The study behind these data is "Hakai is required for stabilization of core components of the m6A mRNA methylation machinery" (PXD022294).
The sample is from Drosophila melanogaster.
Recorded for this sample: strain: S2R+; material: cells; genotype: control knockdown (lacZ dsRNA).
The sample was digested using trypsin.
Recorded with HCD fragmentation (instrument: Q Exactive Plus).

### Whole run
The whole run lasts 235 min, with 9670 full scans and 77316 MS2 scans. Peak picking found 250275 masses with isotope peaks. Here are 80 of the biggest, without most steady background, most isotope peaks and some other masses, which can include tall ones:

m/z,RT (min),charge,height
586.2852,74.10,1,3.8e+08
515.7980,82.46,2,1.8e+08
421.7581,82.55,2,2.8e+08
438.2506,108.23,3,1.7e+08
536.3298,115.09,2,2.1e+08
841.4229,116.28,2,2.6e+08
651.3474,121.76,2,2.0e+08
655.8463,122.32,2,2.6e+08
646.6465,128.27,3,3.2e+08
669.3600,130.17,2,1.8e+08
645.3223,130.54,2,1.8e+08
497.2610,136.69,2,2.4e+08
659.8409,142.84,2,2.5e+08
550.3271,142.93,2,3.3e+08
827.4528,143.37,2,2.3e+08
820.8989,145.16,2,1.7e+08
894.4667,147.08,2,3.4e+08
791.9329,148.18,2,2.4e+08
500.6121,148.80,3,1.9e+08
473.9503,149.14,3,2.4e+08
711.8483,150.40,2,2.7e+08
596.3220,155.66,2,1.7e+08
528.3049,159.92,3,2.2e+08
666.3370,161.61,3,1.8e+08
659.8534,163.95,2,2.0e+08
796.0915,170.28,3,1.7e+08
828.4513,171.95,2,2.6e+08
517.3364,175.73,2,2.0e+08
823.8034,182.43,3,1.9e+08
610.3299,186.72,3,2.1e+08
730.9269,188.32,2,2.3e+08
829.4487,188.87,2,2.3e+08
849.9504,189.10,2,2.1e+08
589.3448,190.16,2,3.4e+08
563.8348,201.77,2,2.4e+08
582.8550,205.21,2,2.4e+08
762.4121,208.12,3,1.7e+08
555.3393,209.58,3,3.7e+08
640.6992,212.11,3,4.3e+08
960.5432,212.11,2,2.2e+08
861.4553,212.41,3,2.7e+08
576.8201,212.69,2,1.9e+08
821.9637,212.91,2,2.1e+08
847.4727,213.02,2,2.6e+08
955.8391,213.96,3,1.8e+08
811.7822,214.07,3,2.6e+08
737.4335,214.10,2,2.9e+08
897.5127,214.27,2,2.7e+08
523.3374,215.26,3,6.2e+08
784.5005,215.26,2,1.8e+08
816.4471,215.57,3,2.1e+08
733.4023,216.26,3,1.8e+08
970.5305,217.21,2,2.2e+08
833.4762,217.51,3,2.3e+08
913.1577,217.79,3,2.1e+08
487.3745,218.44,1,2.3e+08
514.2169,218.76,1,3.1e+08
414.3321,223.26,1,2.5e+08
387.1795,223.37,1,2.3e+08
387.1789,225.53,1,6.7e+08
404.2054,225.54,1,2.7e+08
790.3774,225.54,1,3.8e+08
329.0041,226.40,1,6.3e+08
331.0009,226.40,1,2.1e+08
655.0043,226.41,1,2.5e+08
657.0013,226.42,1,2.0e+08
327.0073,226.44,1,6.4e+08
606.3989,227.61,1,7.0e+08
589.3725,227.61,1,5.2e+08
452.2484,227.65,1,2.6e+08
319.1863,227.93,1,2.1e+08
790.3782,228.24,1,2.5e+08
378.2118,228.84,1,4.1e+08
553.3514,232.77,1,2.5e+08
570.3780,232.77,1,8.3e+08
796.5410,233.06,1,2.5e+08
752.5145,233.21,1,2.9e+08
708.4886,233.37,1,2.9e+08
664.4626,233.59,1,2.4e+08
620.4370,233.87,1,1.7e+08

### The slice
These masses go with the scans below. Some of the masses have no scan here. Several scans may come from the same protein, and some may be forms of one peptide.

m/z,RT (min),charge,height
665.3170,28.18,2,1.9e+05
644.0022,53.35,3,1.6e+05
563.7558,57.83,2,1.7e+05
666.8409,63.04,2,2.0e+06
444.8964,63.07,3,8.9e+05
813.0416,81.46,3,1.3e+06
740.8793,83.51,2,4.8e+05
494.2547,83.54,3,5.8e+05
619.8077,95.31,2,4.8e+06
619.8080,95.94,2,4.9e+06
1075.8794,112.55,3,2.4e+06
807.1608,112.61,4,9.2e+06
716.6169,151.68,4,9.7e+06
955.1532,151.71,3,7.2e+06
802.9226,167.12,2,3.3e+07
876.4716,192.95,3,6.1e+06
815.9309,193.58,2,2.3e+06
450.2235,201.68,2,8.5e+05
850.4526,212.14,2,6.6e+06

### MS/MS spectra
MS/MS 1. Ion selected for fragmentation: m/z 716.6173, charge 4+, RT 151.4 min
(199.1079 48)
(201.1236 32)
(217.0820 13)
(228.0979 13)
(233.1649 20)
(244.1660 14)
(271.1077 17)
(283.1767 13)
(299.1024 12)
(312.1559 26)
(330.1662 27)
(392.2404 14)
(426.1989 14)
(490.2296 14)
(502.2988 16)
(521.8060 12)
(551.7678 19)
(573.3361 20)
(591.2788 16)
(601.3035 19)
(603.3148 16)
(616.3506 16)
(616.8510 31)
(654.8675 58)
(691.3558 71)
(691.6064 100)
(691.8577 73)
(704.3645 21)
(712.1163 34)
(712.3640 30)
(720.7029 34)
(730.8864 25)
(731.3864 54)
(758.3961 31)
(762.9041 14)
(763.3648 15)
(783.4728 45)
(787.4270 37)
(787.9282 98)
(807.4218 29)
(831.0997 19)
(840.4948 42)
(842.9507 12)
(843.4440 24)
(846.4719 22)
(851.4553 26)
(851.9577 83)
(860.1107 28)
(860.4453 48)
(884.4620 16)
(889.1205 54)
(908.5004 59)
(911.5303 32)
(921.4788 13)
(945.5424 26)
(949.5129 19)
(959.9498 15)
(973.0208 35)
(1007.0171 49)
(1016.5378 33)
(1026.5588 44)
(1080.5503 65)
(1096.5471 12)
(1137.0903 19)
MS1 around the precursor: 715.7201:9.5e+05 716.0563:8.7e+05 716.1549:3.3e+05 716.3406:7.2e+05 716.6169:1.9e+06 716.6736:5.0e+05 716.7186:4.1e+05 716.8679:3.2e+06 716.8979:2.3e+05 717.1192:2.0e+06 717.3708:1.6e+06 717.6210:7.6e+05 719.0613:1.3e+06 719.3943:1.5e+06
Labelled peaks: y4 at 502.2988; y5 at 573.3361; y7 at 783.4728; y7++ at 392.2404; y8 at 840.4948; y9 at 911.5303; y10 at 1026.5588; y13++ at 654.8675; y15++ at 762.9041; y17++ at 884.4620; y20++ at 1007.0171; y21++ at 1080.5503; y21+++ at 720.7029; y22++ at 1137.0903; y22+++ at 758.3961; y23+++ at 807.4218; y24+++ at 831.0997; y25+++ at 860.1107; y26+++ at 889.1205; y27+++ at 921.4788; y27++++ at 691.3558; b2 at 199.1079; b6 at 591.2788; b7 at 704.3645; b5-H2O at 426.1989; precursor-H2O++++ at 712.1163; precursor-NH3++++ at 712.3640; int. TD at 217.0820; int. PGK at 283.1767; int. PSSAF at 490.2296; int. PSSAFI at 603.3148; y27++++ iso1 at 691.6064; y27++++ iso2 at 691.8577; y25+++ iso1 at 860.4453
Potential peptides:
1. TPSSAFIFGSTDKSEPGKDAGPLANLQK (99%)
Protein: E3 SUMO-protein ligase RanBP2 (Nup358, A0A0B4K7J2)

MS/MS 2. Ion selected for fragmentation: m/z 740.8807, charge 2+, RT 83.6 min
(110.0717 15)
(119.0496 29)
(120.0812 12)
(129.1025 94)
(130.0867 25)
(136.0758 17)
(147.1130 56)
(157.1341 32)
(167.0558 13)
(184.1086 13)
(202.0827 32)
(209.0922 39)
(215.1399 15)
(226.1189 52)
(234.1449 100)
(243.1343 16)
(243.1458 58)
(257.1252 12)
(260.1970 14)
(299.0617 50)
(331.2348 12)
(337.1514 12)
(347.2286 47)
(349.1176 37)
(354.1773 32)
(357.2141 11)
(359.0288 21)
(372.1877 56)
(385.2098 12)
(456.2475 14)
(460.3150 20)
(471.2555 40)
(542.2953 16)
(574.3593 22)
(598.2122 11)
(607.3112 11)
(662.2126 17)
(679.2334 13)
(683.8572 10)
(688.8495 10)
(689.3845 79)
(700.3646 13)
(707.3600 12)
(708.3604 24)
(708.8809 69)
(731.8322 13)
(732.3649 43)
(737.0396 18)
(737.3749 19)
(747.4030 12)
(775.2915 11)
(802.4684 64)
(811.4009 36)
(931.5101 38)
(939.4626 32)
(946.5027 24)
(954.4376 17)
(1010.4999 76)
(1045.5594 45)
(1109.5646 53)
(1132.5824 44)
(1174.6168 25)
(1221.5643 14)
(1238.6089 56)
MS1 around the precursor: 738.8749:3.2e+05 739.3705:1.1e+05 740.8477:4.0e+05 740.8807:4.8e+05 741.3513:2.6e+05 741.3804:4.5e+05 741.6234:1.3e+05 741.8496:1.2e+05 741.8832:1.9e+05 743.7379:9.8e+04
Labelled peaks: y1 at 147.1130; y2 at 260.1970; y3 at 331.2348; y5 at 607.3112; y7 at 811.4009; y8 at 939.4626; y9 at 1010.4999; y10 at 1109.5646; y11 at 1238.6089; y12++ at 683.8572; b2 at 243.1458; b3 at 372.1877; b4 at 471.2555; b5 at 542.2953; b11 at 1221.5643; y1-H2O at 129.1025; y1-NH3 at 130.0867; y7-CH4SO at 747.4030; y9-CH4SO at 946.5027; y11-CH4SO at 1174.6168; b2-NH3 at 226.1189; b3-H2O at 354.1773; precursor-CH4SO++ at 708.8809; precursor-NH3++ at 732.3649; int. AQG at 257.1252; int. KEV at 357.2141; F immonium at 120.0812
Potential peptides:
1. NKEVAQGFM[+15.9949]EAIK (90%)
Protein: E3 SUMO-protein ligase RanBP2 (Nup358, A0A0B4K7J2)

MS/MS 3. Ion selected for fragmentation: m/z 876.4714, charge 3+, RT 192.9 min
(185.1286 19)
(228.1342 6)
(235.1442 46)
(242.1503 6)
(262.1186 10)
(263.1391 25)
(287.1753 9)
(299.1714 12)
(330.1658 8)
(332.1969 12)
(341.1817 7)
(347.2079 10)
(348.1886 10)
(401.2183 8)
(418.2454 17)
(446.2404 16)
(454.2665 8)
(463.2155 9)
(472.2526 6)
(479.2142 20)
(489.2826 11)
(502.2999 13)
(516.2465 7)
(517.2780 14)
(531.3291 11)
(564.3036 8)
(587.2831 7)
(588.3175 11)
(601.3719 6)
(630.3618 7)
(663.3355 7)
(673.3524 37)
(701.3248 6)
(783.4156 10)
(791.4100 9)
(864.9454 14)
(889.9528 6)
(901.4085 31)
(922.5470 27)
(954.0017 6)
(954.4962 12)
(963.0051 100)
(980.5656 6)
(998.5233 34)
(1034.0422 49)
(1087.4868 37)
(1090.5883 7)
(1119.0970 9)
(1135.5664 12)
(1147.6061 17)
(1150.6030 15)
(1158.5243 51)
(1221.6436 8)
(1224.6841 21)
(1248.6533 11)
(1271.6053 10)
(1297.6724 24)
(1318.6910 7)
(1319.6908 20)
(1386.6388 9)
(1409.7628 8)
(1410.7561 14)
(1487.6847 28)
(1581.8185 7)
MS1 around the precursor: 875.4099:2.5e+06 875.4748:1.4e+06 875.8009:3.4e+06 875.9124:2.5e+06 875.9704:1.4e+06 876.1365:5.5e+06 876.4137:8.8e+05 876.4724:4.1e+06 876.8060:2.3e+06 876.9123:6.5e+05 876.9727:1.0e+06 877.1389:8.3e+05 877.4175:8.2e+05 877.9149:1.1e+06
Labelled peaks: y4 at 502.2999; y5 at 601.3719; y9 at 980.5656; y11 at 1224.6841; y13 at 1409.7628; y15 at 1581.8185; y15++ at 791.4100; y16++ at 864.9454; y18++ at 963.0051; y19++ at 998.5233; y20++ at 1034.0422; y21++ at 1090.5883; y22++ at 1119.0970; y23++ at 1147.6061; b2 at 185.1286; b3 at 332.1969; b5 at 446.2404; b7 at 630.3618; y18-H2O++ at 954.0017; y18-NH3++ at 954.4962; a5 at 418.2454; int. GGI at 228.1342; int. GIA at 242.1503; int. FGG at 262.1186; int. GGIA at 299.1714; int. PVFG at 401.2183; int. PVFGD at 516.2465; int. PVFGDA at 587.2831; y13 iso1 at 1410.7561
Potential peptides:
1. LAFGGIAAPVFGDANPFGGHKVNLQK at M+2 (99%)
Protein: E3 SUMO-protein ligase RanBP2 (Nup358, A0A0B4K7J2)

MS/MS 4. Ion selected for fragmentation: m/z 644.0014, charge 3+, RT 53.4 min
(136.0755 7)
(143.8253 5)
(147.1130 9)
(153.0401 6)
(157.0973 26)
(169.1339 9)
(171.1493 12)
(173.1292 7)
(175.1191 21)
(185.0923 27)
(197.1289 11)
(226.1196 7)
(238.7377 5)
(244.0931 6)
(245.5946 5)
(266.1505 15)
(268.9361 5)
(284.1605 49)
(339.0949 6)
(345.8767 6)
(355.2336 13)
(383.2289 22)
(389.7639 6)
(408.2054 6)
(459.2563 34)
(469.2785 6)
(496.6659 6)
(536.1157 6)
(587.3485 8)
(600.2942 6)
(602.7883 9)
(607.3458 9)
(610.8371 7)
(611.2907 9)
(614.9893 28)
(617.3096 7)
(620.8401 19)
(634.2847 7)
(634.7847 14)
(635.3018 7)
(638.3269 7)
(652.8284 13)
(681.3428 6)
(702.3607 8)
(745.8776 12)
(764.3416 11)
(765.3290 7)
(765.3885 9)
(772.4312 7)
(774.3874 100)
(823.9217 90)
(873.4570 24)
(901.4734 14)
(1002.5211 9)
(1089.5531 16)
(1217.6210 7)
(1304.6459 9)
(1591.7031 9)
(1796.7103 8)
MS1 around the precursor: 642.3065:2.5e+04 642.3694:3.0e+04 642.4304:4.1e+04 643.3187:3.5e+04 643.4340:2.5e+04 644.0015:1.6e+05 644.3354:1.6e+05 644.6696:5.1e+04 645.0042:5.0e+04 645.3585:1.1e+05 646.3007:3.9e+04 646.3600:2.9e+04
Labelled peaks: y1 at 147.1130; y4 at 459.2563; y5 at 587.3485; y7 at 772.4312; y8 at 901.4734; y9 at 1002.5211; y10 at 1089.5531; y11 at 1217.6210; y12 at 1304.6459; y12++ at 652.8284; y13++ at 702.3607; y14++ at 745.8776; y15++ at 774.3874; y16++ at 823.9217; y17++ at 873.4570; y18+++ at 614.9893; b2 at 185.0923; b3 at 284.1605; b4 at 383.2289; y15-H2O++ at 765.3885; b3-H2O at 266.1505; a2 at 157.0973; a4 at 355.2336; precursor-NH3+++ at 638.3269; int. PV-CO at 169.1339; int. PV at 197.1289
Potential peptides:
1. SPVVGSVSQSTEANKPSQK (99%)
Protein: E3 SUMO-protein ligase RanBP2 (Nup358, A0A0B4K7J2)

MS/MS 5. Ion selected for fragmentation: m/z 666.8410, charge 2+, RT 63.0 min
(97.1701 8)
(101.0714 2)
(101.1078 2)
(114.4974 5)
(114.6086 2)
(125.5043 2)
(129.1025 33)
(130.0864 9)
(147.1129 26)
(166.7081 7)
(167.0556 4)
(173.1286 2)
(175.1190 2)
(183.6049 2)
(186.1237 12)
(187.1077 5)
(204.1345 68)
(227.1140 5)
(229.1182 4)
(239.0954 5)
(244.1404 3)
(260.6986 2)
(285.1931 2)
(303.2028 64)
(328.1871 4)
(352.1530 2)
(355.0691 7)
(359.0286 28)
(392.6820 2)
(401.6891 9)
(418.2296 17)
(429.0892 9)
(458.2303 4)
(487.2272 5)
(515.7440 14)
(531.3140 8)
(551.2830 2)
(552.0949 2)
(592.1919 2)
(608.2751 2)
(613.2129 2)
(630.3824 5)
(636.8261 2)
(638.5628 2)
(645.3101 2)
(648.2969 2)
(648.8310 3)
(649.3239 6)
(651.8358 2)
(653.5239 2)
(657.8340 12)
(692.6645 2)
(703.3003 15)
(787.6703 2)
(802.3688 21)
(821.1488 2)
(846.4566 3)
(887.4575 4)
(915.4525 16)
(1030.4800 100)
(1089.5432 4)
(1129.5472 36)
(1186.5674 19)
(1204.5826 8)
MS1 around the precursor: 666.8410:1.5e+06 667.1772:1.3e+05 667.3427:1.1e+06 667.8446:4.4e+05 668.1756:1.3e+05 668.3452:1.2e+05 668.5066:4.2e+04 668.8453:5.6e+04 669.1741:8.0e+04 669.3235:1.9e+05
Labelled peaks: y1 at 147.1129; y2 at 204.1345; y3 at 303.2028; y4 at 418.2296; y5 at 531.3140; y6 at 630.3824; y8 at 846.4566; y11 at 1089.5432; b2 at 244.1404; b5 at 487.2272; b7 at 703.3003; b7++ at 352.1530; b8 at 802.3688; b8++ at 401.6891; b9 at 915.4525; b9++ at 458.2303; b10 at 1030.4800; b10++ at 515.7440; b11 at 1129.5472; b12 at 1186.5674; y1-H2O at 129.1025; y1-NH3 at 130.0864; y2-H2O at 186.1237; y2-NH3 at 187.1077; y3-H2O at 285.1931; b2-NH3 at 227.1140; b8-H2O++ at 392.6820; a9 at 887.4575; precursor-H2O++ at 657.8340; int. EV at 229.1182; int. VLD at 328.1871; K immonium at 101.1078
Potential peptides:
1. SRGGESEVLDVGK (99%)
Protein: E3 SUMO-protein ligase RanBP2 (Nup358, A0A0B4K7J2)

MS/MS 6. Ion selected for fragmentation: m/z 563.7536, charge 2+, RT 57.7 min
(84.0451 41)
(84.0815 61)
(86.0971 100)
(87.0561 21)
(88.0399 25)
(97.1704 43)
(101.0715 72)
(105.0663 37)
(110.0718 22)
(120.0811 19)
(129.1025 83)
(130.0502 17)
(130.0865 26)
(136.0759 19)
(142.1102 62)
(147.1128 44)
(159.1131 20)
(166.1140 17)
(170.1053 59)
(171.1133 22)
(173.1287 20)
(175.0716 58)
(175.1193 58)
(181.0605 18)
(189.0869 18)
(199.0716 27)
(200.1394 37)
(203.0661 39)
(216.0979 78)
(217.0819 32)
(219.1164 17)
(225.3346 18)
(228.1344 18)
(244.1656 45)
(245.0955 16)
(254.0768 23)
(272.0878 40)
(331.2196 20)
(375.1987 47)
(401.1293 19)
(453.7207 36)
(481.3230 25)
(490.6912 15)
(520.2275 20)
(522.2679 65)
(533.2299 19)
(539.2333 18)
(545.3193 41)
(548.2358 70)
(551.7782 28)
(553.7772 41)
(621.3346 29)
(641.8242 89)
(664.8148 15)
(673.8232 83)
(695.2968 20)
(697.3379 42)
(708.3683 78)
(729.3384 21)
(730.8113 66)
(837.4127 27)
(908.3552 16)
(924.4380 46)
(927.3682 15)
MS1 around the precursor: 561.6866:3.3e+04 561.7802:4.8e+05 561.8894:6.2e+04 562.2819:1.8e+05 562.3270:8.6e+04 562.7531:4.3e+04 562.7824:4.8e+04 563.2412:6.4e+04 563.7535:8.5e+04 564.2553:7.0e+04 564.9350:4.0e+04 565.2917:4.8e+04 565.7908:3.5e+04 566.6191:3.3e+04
Labelled peaks: y1 at 147.1128; y4 at 375.1987; y5 at 522.2679; y6 at 621.3346; y7 at 708.3683; y8 at 837.4127; y9 at 924.4380; b2 at 203.0661; y1-H2O at 129.1025; y1-NH3 at 130.0865; y9-H2O++ at 453.7207; b3-H2O at 272.0878; b4-H2O at 401.1293; a1 at 88.0399; a2 at 175.0716; E-H2O immonium at 84.0451; K-NH3 immonium at 84.0815; N immonium at 87.0561; F immonium at 120.0811
Potential peptides:
1. DSSESVFGGNK (99%)
Protein: E3 SUMO-protein ligase RanBP2 (Nup358, A0A0B4K7J2)

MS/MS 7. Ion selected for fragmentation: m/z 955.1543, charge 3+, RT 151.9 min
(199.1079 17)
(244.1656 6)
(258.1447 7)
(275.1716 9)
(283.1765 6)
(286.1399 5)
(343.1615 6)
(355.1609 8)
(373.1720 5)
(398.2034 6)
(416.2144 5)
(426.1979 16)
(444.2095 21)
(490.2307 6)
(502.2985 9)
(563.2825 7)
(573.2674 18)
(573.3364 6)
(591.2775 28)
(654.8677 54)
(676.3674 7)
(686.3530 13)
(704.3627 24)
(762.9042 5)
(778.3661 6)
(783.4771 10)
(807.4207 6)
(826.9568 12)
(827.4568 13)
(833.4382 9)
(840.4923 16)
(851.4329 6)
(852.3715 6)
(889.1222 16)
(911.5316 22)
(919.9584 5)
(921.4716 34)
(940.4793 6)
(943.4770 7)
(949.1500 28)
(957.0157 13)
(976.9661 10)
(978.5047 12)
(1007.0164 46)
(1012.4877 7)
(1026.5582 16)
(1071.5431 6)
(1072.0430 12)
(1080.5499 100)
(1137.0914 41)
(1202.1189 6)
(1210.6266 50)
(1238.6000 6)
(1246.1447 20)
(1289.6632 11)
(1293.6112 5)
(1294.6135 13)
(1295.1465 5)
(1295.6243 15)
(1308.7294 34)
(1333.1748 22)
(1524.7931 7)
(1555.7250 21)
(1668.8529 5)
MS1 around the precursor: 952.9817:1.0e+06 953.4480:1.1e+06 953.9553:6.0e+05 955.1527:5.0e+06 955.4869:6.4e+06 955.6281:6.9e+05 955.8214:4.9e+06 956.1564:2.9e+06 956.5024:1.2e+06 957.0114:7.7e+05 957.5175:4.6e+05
The same neutral mass as scan 1, in a different charge state and at about the same time. Recurring here: that scan's y10, y13++, y15++, y20++, y21++, y22++, y26+++ and y27+++.
Labelled peaks: y2 at 275.1716; y4 at 502.2985; y5 at 573.3364; y7 at 783.4771; y8 at 840.4923; y9 at 911.5316; y10 at 1026.5582; y13 at 1308.7294; y13++ at 654.8677; y15 at 1524.7931; y15++ at 762.9042; y16++ at 826.9568; y19++ at 978.5047; y20++ at 1007.0164; y21++ at 1080.5499; y22++ at 1137.0914; y23++ at 1210.6266; y24++ at 1246.1447; y25++ at 1289.6632; y26++ at 1333.1748; y26+++ at 889.1222; y27+++ at 921.4716; b2 at 199.1079; b3 at 286.1399; b4 at 373.1720; b5 at 444.2095; b6 at 591.2775; b7 at 704.3627; b8 at 851.4329; b15 at 1555.7250; b15++ at 778.3661; b19++ at 976.9661; b20++ at 1012.4877; b25++ at 1238.6000; b26++ at 1295.1465; y21-H2O++ at 1071.5431; y21-NH3++ at 1072.0430; y23-NH3++ at 1202.1189; b4-H2O at 355.1609; b5-H2O at 426.1979; b6-H2O at 573.2674; b7-H2O at 686.3530; a3 at 258.1447; a5 at 416.2144; a6 at 563.2825; a7 at 676.3674; precursor-H2O+++ at 949.1500; int. PGK at 283.1765; int. PSSA at 343.1615; int. PGKD at 398.2034; int. PSSAF at 490.2307; y16++ iso1 at 827.4568
Potential peptides:
1. TPSSAFIFGSTDKSEPGKDAGPLANLQK (99%)
Protein: E3 SUMO-protein ligase RanBP2 (Nup358, A0A0B4K7J2)

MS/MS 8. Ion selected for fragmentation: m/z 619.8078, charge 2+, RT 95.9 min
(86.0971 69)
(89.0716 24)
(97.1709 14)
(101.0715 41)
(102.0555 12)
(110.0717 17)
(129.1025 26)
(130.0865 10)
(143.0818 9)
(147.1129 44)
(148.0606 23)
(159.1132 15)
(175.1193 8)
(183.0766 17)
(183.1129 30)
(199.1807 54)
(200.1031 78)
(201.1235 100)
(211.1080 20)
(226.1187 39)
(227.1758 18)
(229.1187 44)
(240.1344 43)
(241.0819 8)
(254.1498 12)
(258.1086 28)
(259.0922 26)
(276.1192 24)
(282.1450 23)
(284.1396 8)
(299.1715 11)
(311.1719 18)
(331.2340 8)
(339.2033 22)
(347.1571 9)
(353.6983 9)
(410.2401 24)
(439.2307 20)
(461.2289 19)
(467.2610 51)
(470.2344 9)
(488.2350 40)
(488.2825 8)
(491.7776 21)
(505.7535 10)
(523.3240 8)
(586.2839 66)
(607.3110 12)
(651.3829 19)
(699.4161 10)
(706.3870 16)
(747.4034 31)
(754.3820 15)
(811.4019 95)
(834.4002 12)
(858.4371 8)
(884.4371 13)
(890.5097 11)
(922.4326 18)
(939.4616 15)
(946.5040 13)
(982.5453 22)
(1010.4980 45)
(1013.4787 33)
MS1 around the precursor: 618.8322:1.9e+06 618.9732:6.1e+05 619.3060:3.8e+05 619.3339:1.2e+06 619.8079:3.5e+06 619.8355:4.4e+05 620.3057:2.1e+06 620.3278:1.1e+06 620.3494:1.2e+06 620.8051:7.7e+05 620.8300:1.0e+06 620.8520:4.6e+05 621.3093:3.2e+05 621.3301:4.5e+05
Relative to scan 2, this peptide measures about 242.15 Da lighter. Recurring here: scan 2's y1, y3, y5, y7, y8 and y9.
Labelled peaks: y1 at 147.1129; y3 at 331.2340; y5 at 607.3110; y6 at 754.3820; y7 at 811.4019; y8 at 939.4616; y8++ at 470.2344; y9 at 1010.4980; y9++ at 505.7535; b2 at 229.1187; y1-H2O at 129.1025; y1-NH3 at 130.0865; y7-CH4SO at 747.4034; y8-NH3 at 922.4326; y8-H2O++ at 461.2289; y9-CH4SO at 946.5040; b2-H2O at 211.1080; b3-H2O at 282.1450; a1 at 102.0555; a2 at 201.1235; int. VAQ at 299.1715; L/I immonium at 86.0971; Q immonium at 101.0715
Potential peptides:
1. EVAQGFM[+15.9949]EAIK (99%)
Protein: E3 SUMO-protein ligase RanBP2 (Nup358, A0A0B4K7J2)
Probable co-eluting peptide: LAPQLQPAAAQE [z=2] - y1 at 148.0606; y2 at 276.1192; y3 at 347.1571; b4 at 410.2401; b5 at 523.3240; y6 at 586.2839; b6 at 651.3829; b9 at 890.5097

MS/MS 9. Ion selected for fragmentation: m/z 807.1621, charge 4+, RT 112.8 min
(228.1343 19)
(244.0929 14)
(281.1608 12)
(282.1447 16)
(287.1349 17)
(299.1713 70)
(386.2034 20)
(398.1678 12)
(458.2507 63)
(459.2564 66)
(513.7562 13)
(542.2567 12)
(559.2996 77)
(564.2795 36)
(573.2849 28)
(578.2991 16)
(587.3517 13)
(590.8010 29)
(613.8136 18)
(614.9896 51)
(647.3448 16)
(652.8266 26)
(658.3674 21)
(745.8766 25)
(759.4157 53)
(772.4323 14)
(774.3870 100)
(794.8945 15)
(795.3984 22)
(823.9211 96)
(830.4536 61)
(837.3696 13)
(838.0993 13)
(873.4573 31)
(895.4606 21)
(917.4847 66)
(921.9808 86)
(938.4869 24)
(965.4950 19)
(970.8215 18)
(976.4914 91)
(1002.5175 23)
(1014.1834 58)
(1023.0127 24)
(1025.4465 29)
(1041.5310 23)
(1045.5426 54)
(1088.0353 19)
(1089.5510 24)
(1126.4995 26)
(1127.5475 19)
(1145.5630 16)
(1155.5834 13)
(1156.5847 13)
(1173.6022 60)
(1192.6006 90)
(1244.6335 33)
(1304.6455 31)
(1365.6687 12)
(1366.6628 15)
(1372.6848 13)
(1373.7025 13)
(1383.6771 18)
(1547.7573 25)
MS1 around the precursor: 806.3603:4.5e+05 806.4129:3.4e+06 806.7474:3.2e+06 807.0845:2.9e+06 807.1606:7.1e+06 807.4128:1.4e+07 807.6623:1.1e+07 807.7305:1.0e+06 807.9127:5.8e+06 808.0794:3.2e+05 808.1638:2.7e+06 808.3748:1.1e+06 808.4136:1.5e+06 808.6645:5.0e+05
Compared with scan 4, the neutral mass is about 1295.64 Da heavier. Shared peaks include scan 4's y10, y12, y12++, y14++, y15++, y16++, y17++ and y18+++.
Labelled peaks: y4 at 459.2564; y5 at 587.3517; y7 at 772.4323; y9 at 1002.5175; y10 at 1089.5510; y12 at 1304.6455; y12++ at 652.8266; y14++ at 745.8766; y15 at 1547.7573; y15++ at 774.3870; y16++ at 823.9211; y17++ at 873.4573; y18++ at 921.9808; y18+++ at 614.9896; y19++ at 965.4950; y20++ at 1023.0127; y23++ at 1192.6006; y23+++ at 795.3984; y24+++ at 838.0993; y26+++ at 895.4606; y28+++ at 976.4914; y29+++ at 1014.1834; b3 at 299.1713; b5 at 542.2567; b13 at 1383.6771; b3-H2O at 281.1608; b3-NH3 at 282.1447; b13-H2O at 1365.6687; int. LN at 228.1343; int. NE at 244.0929; b13-H2O iso1 at 1366.6628
Potential peptides:
1. NALNETAKPIEDSPVVGSVSQSTEANKPSQK (99%)
Protein: E3 SUMO-protein ligase RanBP2 (Nup358, A0A0B4K7J2)

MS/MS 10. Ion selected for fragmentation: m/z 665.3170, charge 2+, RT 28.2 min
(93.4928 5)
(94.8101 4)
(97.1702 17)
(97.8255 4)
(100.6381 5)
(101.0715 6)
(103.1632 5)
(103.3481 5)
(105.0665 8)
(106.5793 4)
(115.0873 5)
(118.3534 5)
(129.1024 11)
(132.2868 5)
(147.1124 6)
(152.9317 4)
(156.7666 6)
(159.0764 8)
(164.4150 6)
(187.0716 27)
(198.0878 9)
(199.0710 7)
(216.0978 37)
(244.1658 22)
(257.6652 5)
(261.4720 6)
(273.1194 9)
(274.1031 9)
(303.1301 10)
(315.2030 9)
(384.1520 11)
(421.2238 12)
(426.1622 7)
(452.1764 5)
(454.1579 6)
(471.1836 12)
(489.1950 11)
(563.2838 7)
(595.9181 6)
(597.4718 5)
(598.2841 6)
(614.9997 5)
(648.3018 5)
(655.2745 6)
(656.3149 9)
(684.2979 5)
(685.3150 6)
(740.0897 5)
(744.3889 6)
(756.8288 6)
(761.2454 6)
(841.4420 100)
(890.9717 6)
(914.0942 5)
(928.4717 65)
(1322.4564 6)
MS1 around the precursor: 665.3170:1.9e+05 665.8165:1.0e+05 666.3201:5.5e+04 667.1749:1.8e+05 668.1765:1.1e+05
Labelled peaks: y1 at 147.1124; y2 at 244.1658; y3 at 315.2030; y7 at 744.3889; y8 at 841.4420; y8++ at 421.2238; y9 at 928.4717; b2 at 187.0716; b3 at 274.1031; b5 at 489.1950; y1-H2O at 129.1024; y11-H2O++ at 563.2838; b4-H2O at 384.1520; b5-H2O at 471.1836; a2 at 159.0764; precursor-H2O++ at 656.3149; int. SQ-H2O at 198.0878; int. SQ at 216.0978; int. SQS at 303.1301; int. PATQEA at 598.2841; Q immonium at 101.0715
Potential peptides:
1. ADSQSPATQEAPK (99%)
Protein: E3 SUMO-protein ligase RanBP2 (Nup358, A0A0B4K7J2)

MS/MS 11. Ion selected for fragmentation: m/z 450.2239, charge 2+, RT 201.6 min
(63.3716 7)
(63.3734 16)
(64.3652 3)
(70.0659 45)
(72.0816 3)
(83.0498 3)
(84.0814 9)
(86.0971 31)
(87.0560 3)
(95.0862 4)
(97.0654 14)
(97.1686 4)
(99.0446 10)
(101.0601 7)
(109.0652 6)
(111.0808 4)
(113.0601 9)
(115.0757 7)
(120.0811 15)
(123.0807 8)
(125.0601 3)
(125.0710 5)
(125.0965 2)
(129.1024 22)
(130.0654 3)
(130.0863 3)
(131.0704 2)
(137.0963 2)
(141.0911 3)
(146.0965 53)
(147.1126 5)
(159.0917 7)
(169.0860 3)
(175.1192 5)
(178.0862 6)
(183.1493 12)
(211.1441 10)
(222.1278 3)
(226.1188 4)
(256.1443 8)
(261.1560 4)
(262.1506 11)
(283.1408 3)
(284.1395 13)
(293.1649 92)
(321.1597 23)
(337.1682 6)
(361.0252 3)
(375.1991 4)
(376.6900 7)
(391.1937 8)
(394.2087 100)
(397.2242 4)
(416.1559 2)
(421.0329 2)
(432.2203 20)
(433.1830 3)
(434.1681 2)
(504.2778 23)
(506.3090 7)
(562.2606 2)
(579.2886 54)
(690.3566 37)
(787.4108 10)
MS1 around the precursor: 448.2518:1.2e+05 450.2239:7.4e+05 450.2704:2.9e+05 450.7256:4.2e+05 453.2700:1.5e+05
Labelled peaks: y1 at 147.1126; y2 at 261.1560; y4 at 375.1991; y5 at 432.2203; y6 at 579.2886; b2 at 321.1597; y1-H2O at 129.1024; y1-NH3 at 130.0863; y6-NH3 at 562.2606; a1 at 146.0965; a2 at 293.1649; K-NH3 immonium at 84.0814; N immonium at 87.0560; F immonium at 120.0811
Potential peptides:
1. [+26.0157]-FFFGGGNK (65%)
2. something unlisted (35%)
Protein: E3 SUMO-protein ligase RanBP2 (Nup358, A0A0B4K7J2), if the peptide is right

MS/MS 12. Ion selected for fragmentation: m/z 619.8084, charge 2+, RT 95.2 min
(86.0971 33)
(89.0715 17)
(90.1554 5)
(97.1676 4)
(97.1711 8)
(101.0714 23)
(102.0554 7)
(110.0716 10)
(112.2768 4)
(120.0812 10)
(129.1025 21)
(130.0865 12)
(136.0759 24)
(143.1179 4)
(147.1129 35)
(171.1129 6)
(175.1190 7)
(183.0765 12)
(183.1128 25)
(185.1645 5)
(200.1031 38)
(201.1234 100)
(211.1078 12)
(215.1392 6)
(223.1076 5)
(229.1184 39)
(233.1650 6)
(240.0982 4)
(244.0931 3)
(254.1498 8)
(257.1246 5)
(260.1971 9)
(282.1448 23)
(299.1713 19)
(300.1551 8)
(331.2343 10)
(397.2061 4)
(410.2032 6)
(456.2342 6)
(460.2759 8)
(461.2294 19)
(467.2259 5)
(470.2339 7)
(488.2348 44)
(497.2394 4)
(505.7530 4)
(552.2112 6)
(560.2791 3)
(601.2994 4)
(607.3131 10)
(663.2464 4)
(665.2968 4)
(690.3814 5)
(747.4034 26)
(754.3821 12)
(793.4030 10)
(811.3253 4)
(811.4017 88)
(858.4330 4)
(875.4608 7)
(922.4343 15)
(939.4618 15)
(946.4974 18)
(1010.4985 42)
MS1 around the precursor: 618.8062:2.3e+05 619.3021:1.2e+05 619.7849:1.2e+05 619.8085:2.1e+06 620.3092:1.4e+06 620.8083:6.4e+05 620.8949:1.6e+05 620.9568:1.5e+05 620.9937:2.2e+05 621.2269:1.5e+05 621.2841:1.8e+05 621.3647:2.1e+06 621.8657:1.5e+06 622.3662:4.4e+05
The same precursor as scan 8. Shared peaks include scan 8's y3, y5, y6, y7, y8, y8++, y9 and y9++.
Labelled peaks: y1 at 147.1129; y2 at 260.1971; y3 at 331.2343; y4 at 460.2759; y5 at 607.3131; y6 at 754.3821; y7 at 811.4017; y8 at 939.4618; y8++ at 470.2339; y9 at 1010.4985; y9++ at 505.7530; b2 at 229.1184; b3 at 300.1551; y1-H2O at 129.1025; y1-NH3 at 130.0865; y6-CH4SO at 690.3814; y7-CH4SO at 747.4034; y8-CH4SO at 875.4608; y8-NH3 at 922.4343; y8-H2O++ at 461.2294; y9-CH4SO at 946.4974; y9-NH3++ at 497.2394; b2-H2O at 211.1078; b3-H2O at 282.1448; b4-H2O at 410.2032; b5-H2O at 467.2259; a1 at 102.0554; a2 at 201.1234; int. VA-CO at 143.1179; int. VA at 171.1129; int. AQ at 200.1031; int. AQG at 257.1246; int. VAQ at 299.1713; L/I immonium at 86.0971; Q immonium at 101.0714; F immonium at 120.0812
Potential peptides:
1. EVAQGFM[+15.9949]EAIK (99%)
Protein: E3 SUMO-protein ligase RanBP2 (Nup358, A0A0B4K7J2)

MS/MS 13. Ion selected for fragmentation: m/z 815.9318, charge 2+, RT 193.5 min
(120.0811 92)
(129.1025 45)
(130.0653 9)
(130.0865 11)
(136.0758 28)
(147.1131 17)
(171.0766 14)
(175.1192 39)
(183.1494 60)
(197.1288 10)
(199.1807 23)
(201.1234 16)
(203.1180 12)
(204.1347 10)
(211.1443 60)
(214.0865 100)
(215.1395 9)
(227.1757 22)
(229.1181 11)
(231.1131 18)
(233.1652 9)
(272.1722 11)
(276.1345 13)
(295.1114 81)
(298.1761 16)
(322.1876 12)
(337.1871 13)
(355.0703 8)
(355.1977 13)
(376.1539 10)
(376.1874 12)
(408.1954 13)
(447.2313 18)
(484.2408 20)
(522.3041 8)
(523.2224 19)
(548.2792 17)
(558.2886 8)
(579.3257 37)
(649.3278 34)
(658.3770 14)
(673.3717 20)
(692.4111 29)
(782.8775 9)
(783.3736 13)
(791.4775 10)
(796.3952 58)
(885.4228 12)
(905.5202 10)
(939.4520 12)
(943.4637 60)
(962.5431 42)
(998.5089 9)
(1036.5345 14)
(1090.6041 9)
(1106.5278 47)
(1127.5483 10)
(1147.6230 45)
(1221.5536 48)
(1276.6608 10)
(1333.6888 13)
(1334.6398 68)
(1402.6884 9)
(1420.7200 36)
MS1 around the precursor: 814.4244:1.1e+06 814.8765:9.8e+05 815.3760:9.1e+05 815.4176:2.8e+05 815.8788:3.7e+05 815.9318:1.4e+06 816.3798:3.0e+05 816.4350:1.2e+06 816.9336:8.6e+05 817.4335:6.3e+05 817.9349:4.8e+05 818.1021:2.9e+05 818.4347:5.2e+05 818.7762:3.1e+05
Labelled peaks: y1 at 175.1192; y2 at 322.1876; y4 at 522.3041; y5 at 579.3257; y6 at 692.4111; y7 at 791.4775; y8 at 905.5202; y9 at 962.5431; y10 at 1090.6041; y11 at 1147.6230; y12 at 1276.6608; y13 at 1333.6888; y14 at 1420.7200; b2 at 211.1443; b3 at 298.1761; b4 at 355.1977; b5 at 484.2408; b10 at 939.4520; b4-H2O at 337.1871; a2 at 183.1494; F immonium at 120.0811
Potential peptides:
1. [+26.0157]-LASGEGQGNVLGSIFR (85%)
2. something unlisted (15%)
Protein: E3 SUMO-protein ligase RanBP2 (Nup358, A0A0B4K7J2)

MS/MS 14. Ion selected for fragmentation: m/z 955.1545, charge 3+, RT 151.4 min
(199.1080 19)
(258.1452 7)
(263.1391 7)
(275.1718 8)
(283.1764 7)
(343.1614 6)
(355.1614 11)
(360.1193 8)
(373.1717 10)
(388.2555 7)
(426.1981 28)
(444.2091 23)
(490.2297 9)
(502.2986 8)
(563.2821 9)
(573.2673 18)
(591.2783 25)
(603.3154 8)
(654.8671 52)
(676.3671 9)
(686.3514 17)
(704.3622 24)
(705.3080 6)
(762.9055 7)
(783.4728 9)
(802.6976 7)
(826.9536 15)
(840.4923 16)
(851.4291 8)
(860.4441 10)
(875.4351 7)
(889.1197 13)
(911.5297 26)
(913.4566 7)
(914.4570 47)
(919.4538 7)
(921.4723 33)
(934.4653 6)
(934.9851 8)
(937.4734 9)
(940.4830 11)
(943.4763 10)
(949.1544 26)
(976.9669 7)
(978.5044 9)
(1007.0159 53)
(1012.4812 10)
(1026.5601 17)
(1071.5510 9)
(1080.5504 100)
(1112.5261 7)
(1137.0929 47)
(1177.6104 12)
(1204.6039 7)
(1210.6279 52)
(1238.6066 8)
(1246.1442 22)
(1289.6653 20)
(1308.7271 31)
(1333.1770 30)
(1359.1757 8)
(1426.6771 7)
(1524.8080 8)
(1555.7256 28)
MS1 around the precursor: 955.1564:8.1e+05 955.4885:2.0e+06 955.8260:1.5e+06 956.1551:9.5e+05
The same precursor as scan 7 and at about the same time. Recurring here: that scan's y21++, y22++, y23++, y24++, y25++, y26++, y26+++ and y27+++.
Labelled peaks: y2 at 275.1718; y3 at 388.2555; y4 at 502.2986; y7 at 783.4728; y8 at 840.4923; y9 at 911.5297; y10 at 1026.5601; y13 at 1308.7271; y13++ at 654.8671; y15 at 1524.8080; y15++ at 762.9055; y16++ at 826.9536; y18++ at 934.9851; y19++ at 978.5044; y20++ at 1007.0159; y21++ at 1080.5504; y22++ at 1137.0929; y23++ at 1210.6279; y24++ at 1246.1442; y25++ at 1289.6653; y26++ at 1333.1770; y26+++ at 889.1197; y27+++ at 921.4723; b2 at 199.1080; b4 at 373.1717; b5 at 444.2091; b6 at 591.2783; b7 at 704.3622; b8 at 851.4291; b14 at 1426.6771; b15 at 1555.7256; b18++ at 919.4538; b19++ at 976.9669; b20++ at 1012.4812; b25++ at 1238.6066; b27++ at 1359.1757; y21-H2O++ at 1071.5510; b4-H2O at 355.1614; b5-H2O at 426.1981; b6-H2O at 573.2673; b7-H2O at 686.3514; a3 at 258.1452; a6 at 563.2821; a7 at 676.3671; precursor-H2O+++ at 949.1544; int. PGK at 283.1764; int. PSSA at 343.1614; int. PSSAF at 490.2297; int. PSSAFI at 603.3154
Potential peptides:
1. TPSSAFIFGSTDKSEPGKDAGPLANLQK (99%)
Protein: E3 SUMO-protein ligase RanBP2 (Nup358, A0A0B4K7J2)

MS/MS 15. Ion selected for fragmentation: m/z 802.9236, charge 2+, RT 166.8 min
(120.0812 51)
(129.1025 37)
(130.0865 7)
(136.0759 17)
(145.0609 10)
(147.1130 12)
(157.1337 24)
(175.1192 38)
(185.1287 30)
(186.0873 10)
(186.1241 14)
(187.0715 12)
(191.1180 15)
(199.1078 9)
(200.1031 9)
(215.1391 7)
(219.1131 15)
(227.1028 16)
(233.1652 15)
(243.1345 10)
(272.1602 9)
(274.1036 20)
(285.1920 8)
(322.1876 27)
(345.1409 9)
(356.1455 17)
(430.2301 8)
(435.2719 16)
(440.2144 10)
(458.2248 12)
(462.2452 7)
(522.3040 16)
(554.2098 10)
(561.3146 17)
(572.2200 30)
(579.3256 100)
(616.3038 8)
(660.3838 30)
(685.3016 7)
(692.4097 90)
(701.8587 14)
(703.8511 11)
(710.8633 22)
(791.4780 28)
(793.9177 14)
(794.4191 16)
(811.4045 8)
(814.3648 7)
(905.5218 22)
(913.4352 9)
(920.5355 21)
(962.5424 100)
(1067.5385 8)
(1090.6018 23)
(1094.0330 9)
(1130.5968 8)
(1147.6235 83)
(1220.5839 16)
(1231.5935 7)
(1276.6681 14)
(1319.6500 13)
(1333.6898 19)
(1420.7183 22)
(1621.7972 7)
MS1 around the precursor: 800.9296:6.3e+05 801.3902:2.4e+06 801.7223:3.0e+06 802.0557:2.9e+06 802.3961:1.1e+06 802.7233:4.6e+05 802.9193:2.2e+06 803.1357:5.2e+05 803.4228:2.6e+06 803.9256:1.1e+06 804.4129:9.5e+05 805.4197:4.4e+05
Against scan 13, this peptide measures about 26.02 Da lighter. The peaks in common include that scan's y7, y8, y9, y10, y11, y12, y13 and y14. Shifted by that mass: scan 13's b2 to 185.1287, b3 to 272.1602, b5 to 458.2248, b10 to 913.4352.
Labelled peaks: y1 at 175.1192; y2 at 322.1876; y3 at 435.2719; y4 at 522.3040; y5 at 579.3256; y6 at 692.4097; y7 at 791.4780; y8 at 905.5218; y9 at 962.5424; y10 at 1090.6018; y11 at 1147.6235; y12 at 1276.6681; y13 at 1333.6898; y14 at 1420.7183; y14++ at 710.8633; b2 at 185.1287; b3 at 272.1602; b5 at 458.2248; b9 at 814.3648; b10 at 913.4352; y5-H2O at 561.3146; y11-NH3 at 1130.5968; y14-H2O++ at 701.8587; b5-H2O at 440.2144; a2 at 157.1337; a5 at 430.2301; precursor-H2O++ at 793.9177; int. SG at 145.0609; int. GQ at 186.0873; int. GE at 187.0715; int. SGE at 274.1036; int. ASGE at 345.1409; F immonium at 120.0812; precursor-H2O++ iso1 at 794.4191
Potential peptides:
1. LASGEGQGNVLGSIFR (99%)
Protein: E3 SUMO-protein ligase RanBP2 (Nup358, A0A0B4K7J2)

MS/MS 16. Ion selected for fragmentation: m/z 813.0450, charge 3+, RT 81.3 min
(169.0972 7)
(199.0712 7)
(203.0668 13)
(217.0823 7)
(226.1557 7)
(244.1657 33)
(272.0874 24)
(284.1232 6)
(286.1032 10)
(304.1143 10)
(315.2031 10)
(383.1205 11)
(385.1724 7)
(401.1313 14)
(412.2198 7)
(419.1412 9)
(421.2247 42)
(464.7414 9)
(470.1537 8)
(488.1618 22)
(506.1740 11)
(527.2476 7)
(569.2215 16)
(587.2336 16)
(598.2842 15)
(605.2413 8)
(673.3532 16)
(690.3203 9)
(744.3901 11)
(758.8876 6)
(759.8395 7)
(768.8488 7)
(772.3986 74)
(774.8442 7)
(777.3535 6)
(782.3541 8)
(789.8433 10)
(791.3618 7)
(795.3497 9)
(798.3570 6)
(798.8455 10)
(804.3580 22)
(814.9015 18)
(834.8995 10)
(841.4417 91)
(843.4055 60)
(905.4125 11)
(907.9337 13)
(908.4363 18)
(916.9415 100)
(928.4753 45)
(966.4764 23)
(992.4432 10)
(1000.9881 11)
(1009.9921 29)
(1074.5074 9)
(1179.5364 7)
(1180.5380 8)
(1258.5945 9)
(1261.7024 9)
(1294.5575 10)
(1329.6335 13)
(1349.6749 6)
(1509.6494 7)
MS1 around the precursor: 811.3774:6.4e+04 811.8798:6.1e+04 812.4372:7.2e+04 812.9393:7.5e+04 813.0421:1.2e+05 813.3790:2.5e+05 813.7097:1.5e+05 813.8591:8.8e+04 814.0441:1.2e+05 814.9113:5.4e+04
Relative to scan 10, this peptide measures about 1107.49 Da heavier. Shared peaks include scan 10's y2, y3, y7, y8, y8++ and y9. Moved by the same mass: that scan's b2 to 1294.5575 (b13 here).
Labelled peaks: y2 at 244.1657; y3 at 315.2031; y6 at 673.3532; y7 at 744.3901; y8 at 841.4417; y8++ at 421.2247; y9 at 928.4753; y9++ at 464.7414; y12 at 1258.5945; y13 at 1329.6335; y16++ at 814.9015; y17++ at 843.4055; y18++ at 916.9415; y19++ at 966.4764; y20++ at 1009.9921; y21++ at 1074.5074; b2 at 203.0668; b4 at 419.1412; b5 at 506.1740; b6 at 605.2413; b12 at 1179.5364; b13 at 1294.5575; b15 at 1509.6494; b16++ at 798.8455; y2-H2O at 226.1557; y8-H2O++ at 412.2198; y17-NH3++ at 834.8995; y18-H2O++ at 907.9337; y18-NH3++ at 908.4363; y20-H2O++ at 1000.9881; b3-H2O at 272.0874; b4-H2O at 401.1313; b5-H2O at 488.1618; b6-H2O at 587.2336; b16-H2O++ at 789.8433; int. PA at 169.0972; int. SE-H2O at 199.0712; int. SE at 217.0823; int. SSE-H2O at 286.1032; int. SSE at 304.1143; int. PATQE at 527.2476; int. PATQEA at 598.2842; b12 iso1 at 1180.5380
Potential peptides:
1. DSSESVFGGNKADSQSPATQEAPK (99%)
Protein: E3 SUMO-protein ligase RanBP2 (Nup358, A0A0B4K7J2)

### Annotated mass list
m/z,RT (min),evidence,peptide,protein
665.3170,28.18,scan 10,ADSQSPATQEAPK,Nup358
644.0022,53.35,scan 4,SPVVGSVSQSTEANKPSQK,Nup358
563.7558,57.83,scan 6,DSSESVFGGNK,Nup358
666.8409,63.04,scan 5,SRGGESEVLDVGK,Nup358
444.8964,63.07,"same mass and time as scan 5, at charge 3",SRGGESEVLDVGK,Nup358
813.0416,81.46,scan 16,DSSESVFGGNKADSQSPATQEAPK,Nup358
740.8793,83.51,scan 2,NKEVAQGFM[+15.9949]EAIK,Nup358
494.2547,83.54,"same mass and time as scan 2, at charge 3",NKEVAQGFM[+15.9949]EAIK,Nup358
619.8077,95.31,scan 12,EVAQGFM[+15.9949]EAIK,Nup358
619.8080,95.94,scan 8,EVAQGFM[+15.9949]EAIK,Nup358
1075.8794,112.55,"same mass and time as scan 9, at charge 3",NALNETAKPIEDSPVVGSVSQSTEANKPSQK,Nup358
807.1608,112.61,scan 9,NALNETAKPIEDSPVVGSVSQSTEANKPSQK,Nup358
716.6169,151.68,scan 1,TPSSAFIFGSTDKSEPGKDAGPLANLQK,Nup358
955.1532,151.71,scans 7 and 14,TPSSAFIFGSTDKSEPGKDAGPLANLQK,Nup358
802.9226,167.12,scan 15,LASGEGQGNVLGSIFR,Nup358
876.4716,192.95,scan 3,LAFGGIAAPVFGDANPFGGHKVNLQK at M+2,Nup358
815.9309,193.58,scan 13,[+26.0157]-LASGEGQGNVLGSIFR,Nup358
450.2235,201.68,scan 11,[+26.0157]-FFFGGGNK (uncertain),"Nup358, if the peptide is right"
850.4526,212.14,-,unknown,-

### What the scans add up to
- Scans 1, 2, 3, 4, 5, 6, 7, 8, 9, 10, 12, 13, 14, 15 and 16: 11 peptides of E3 SUMO-protein ligase RanBP2 (Nup358, A0A0B4K7J2). These scans cover residues 2131-2174, 2181-2193, 2253-2296 and 2326-2375 of its 2718 residues. Scan 11 may belong here too.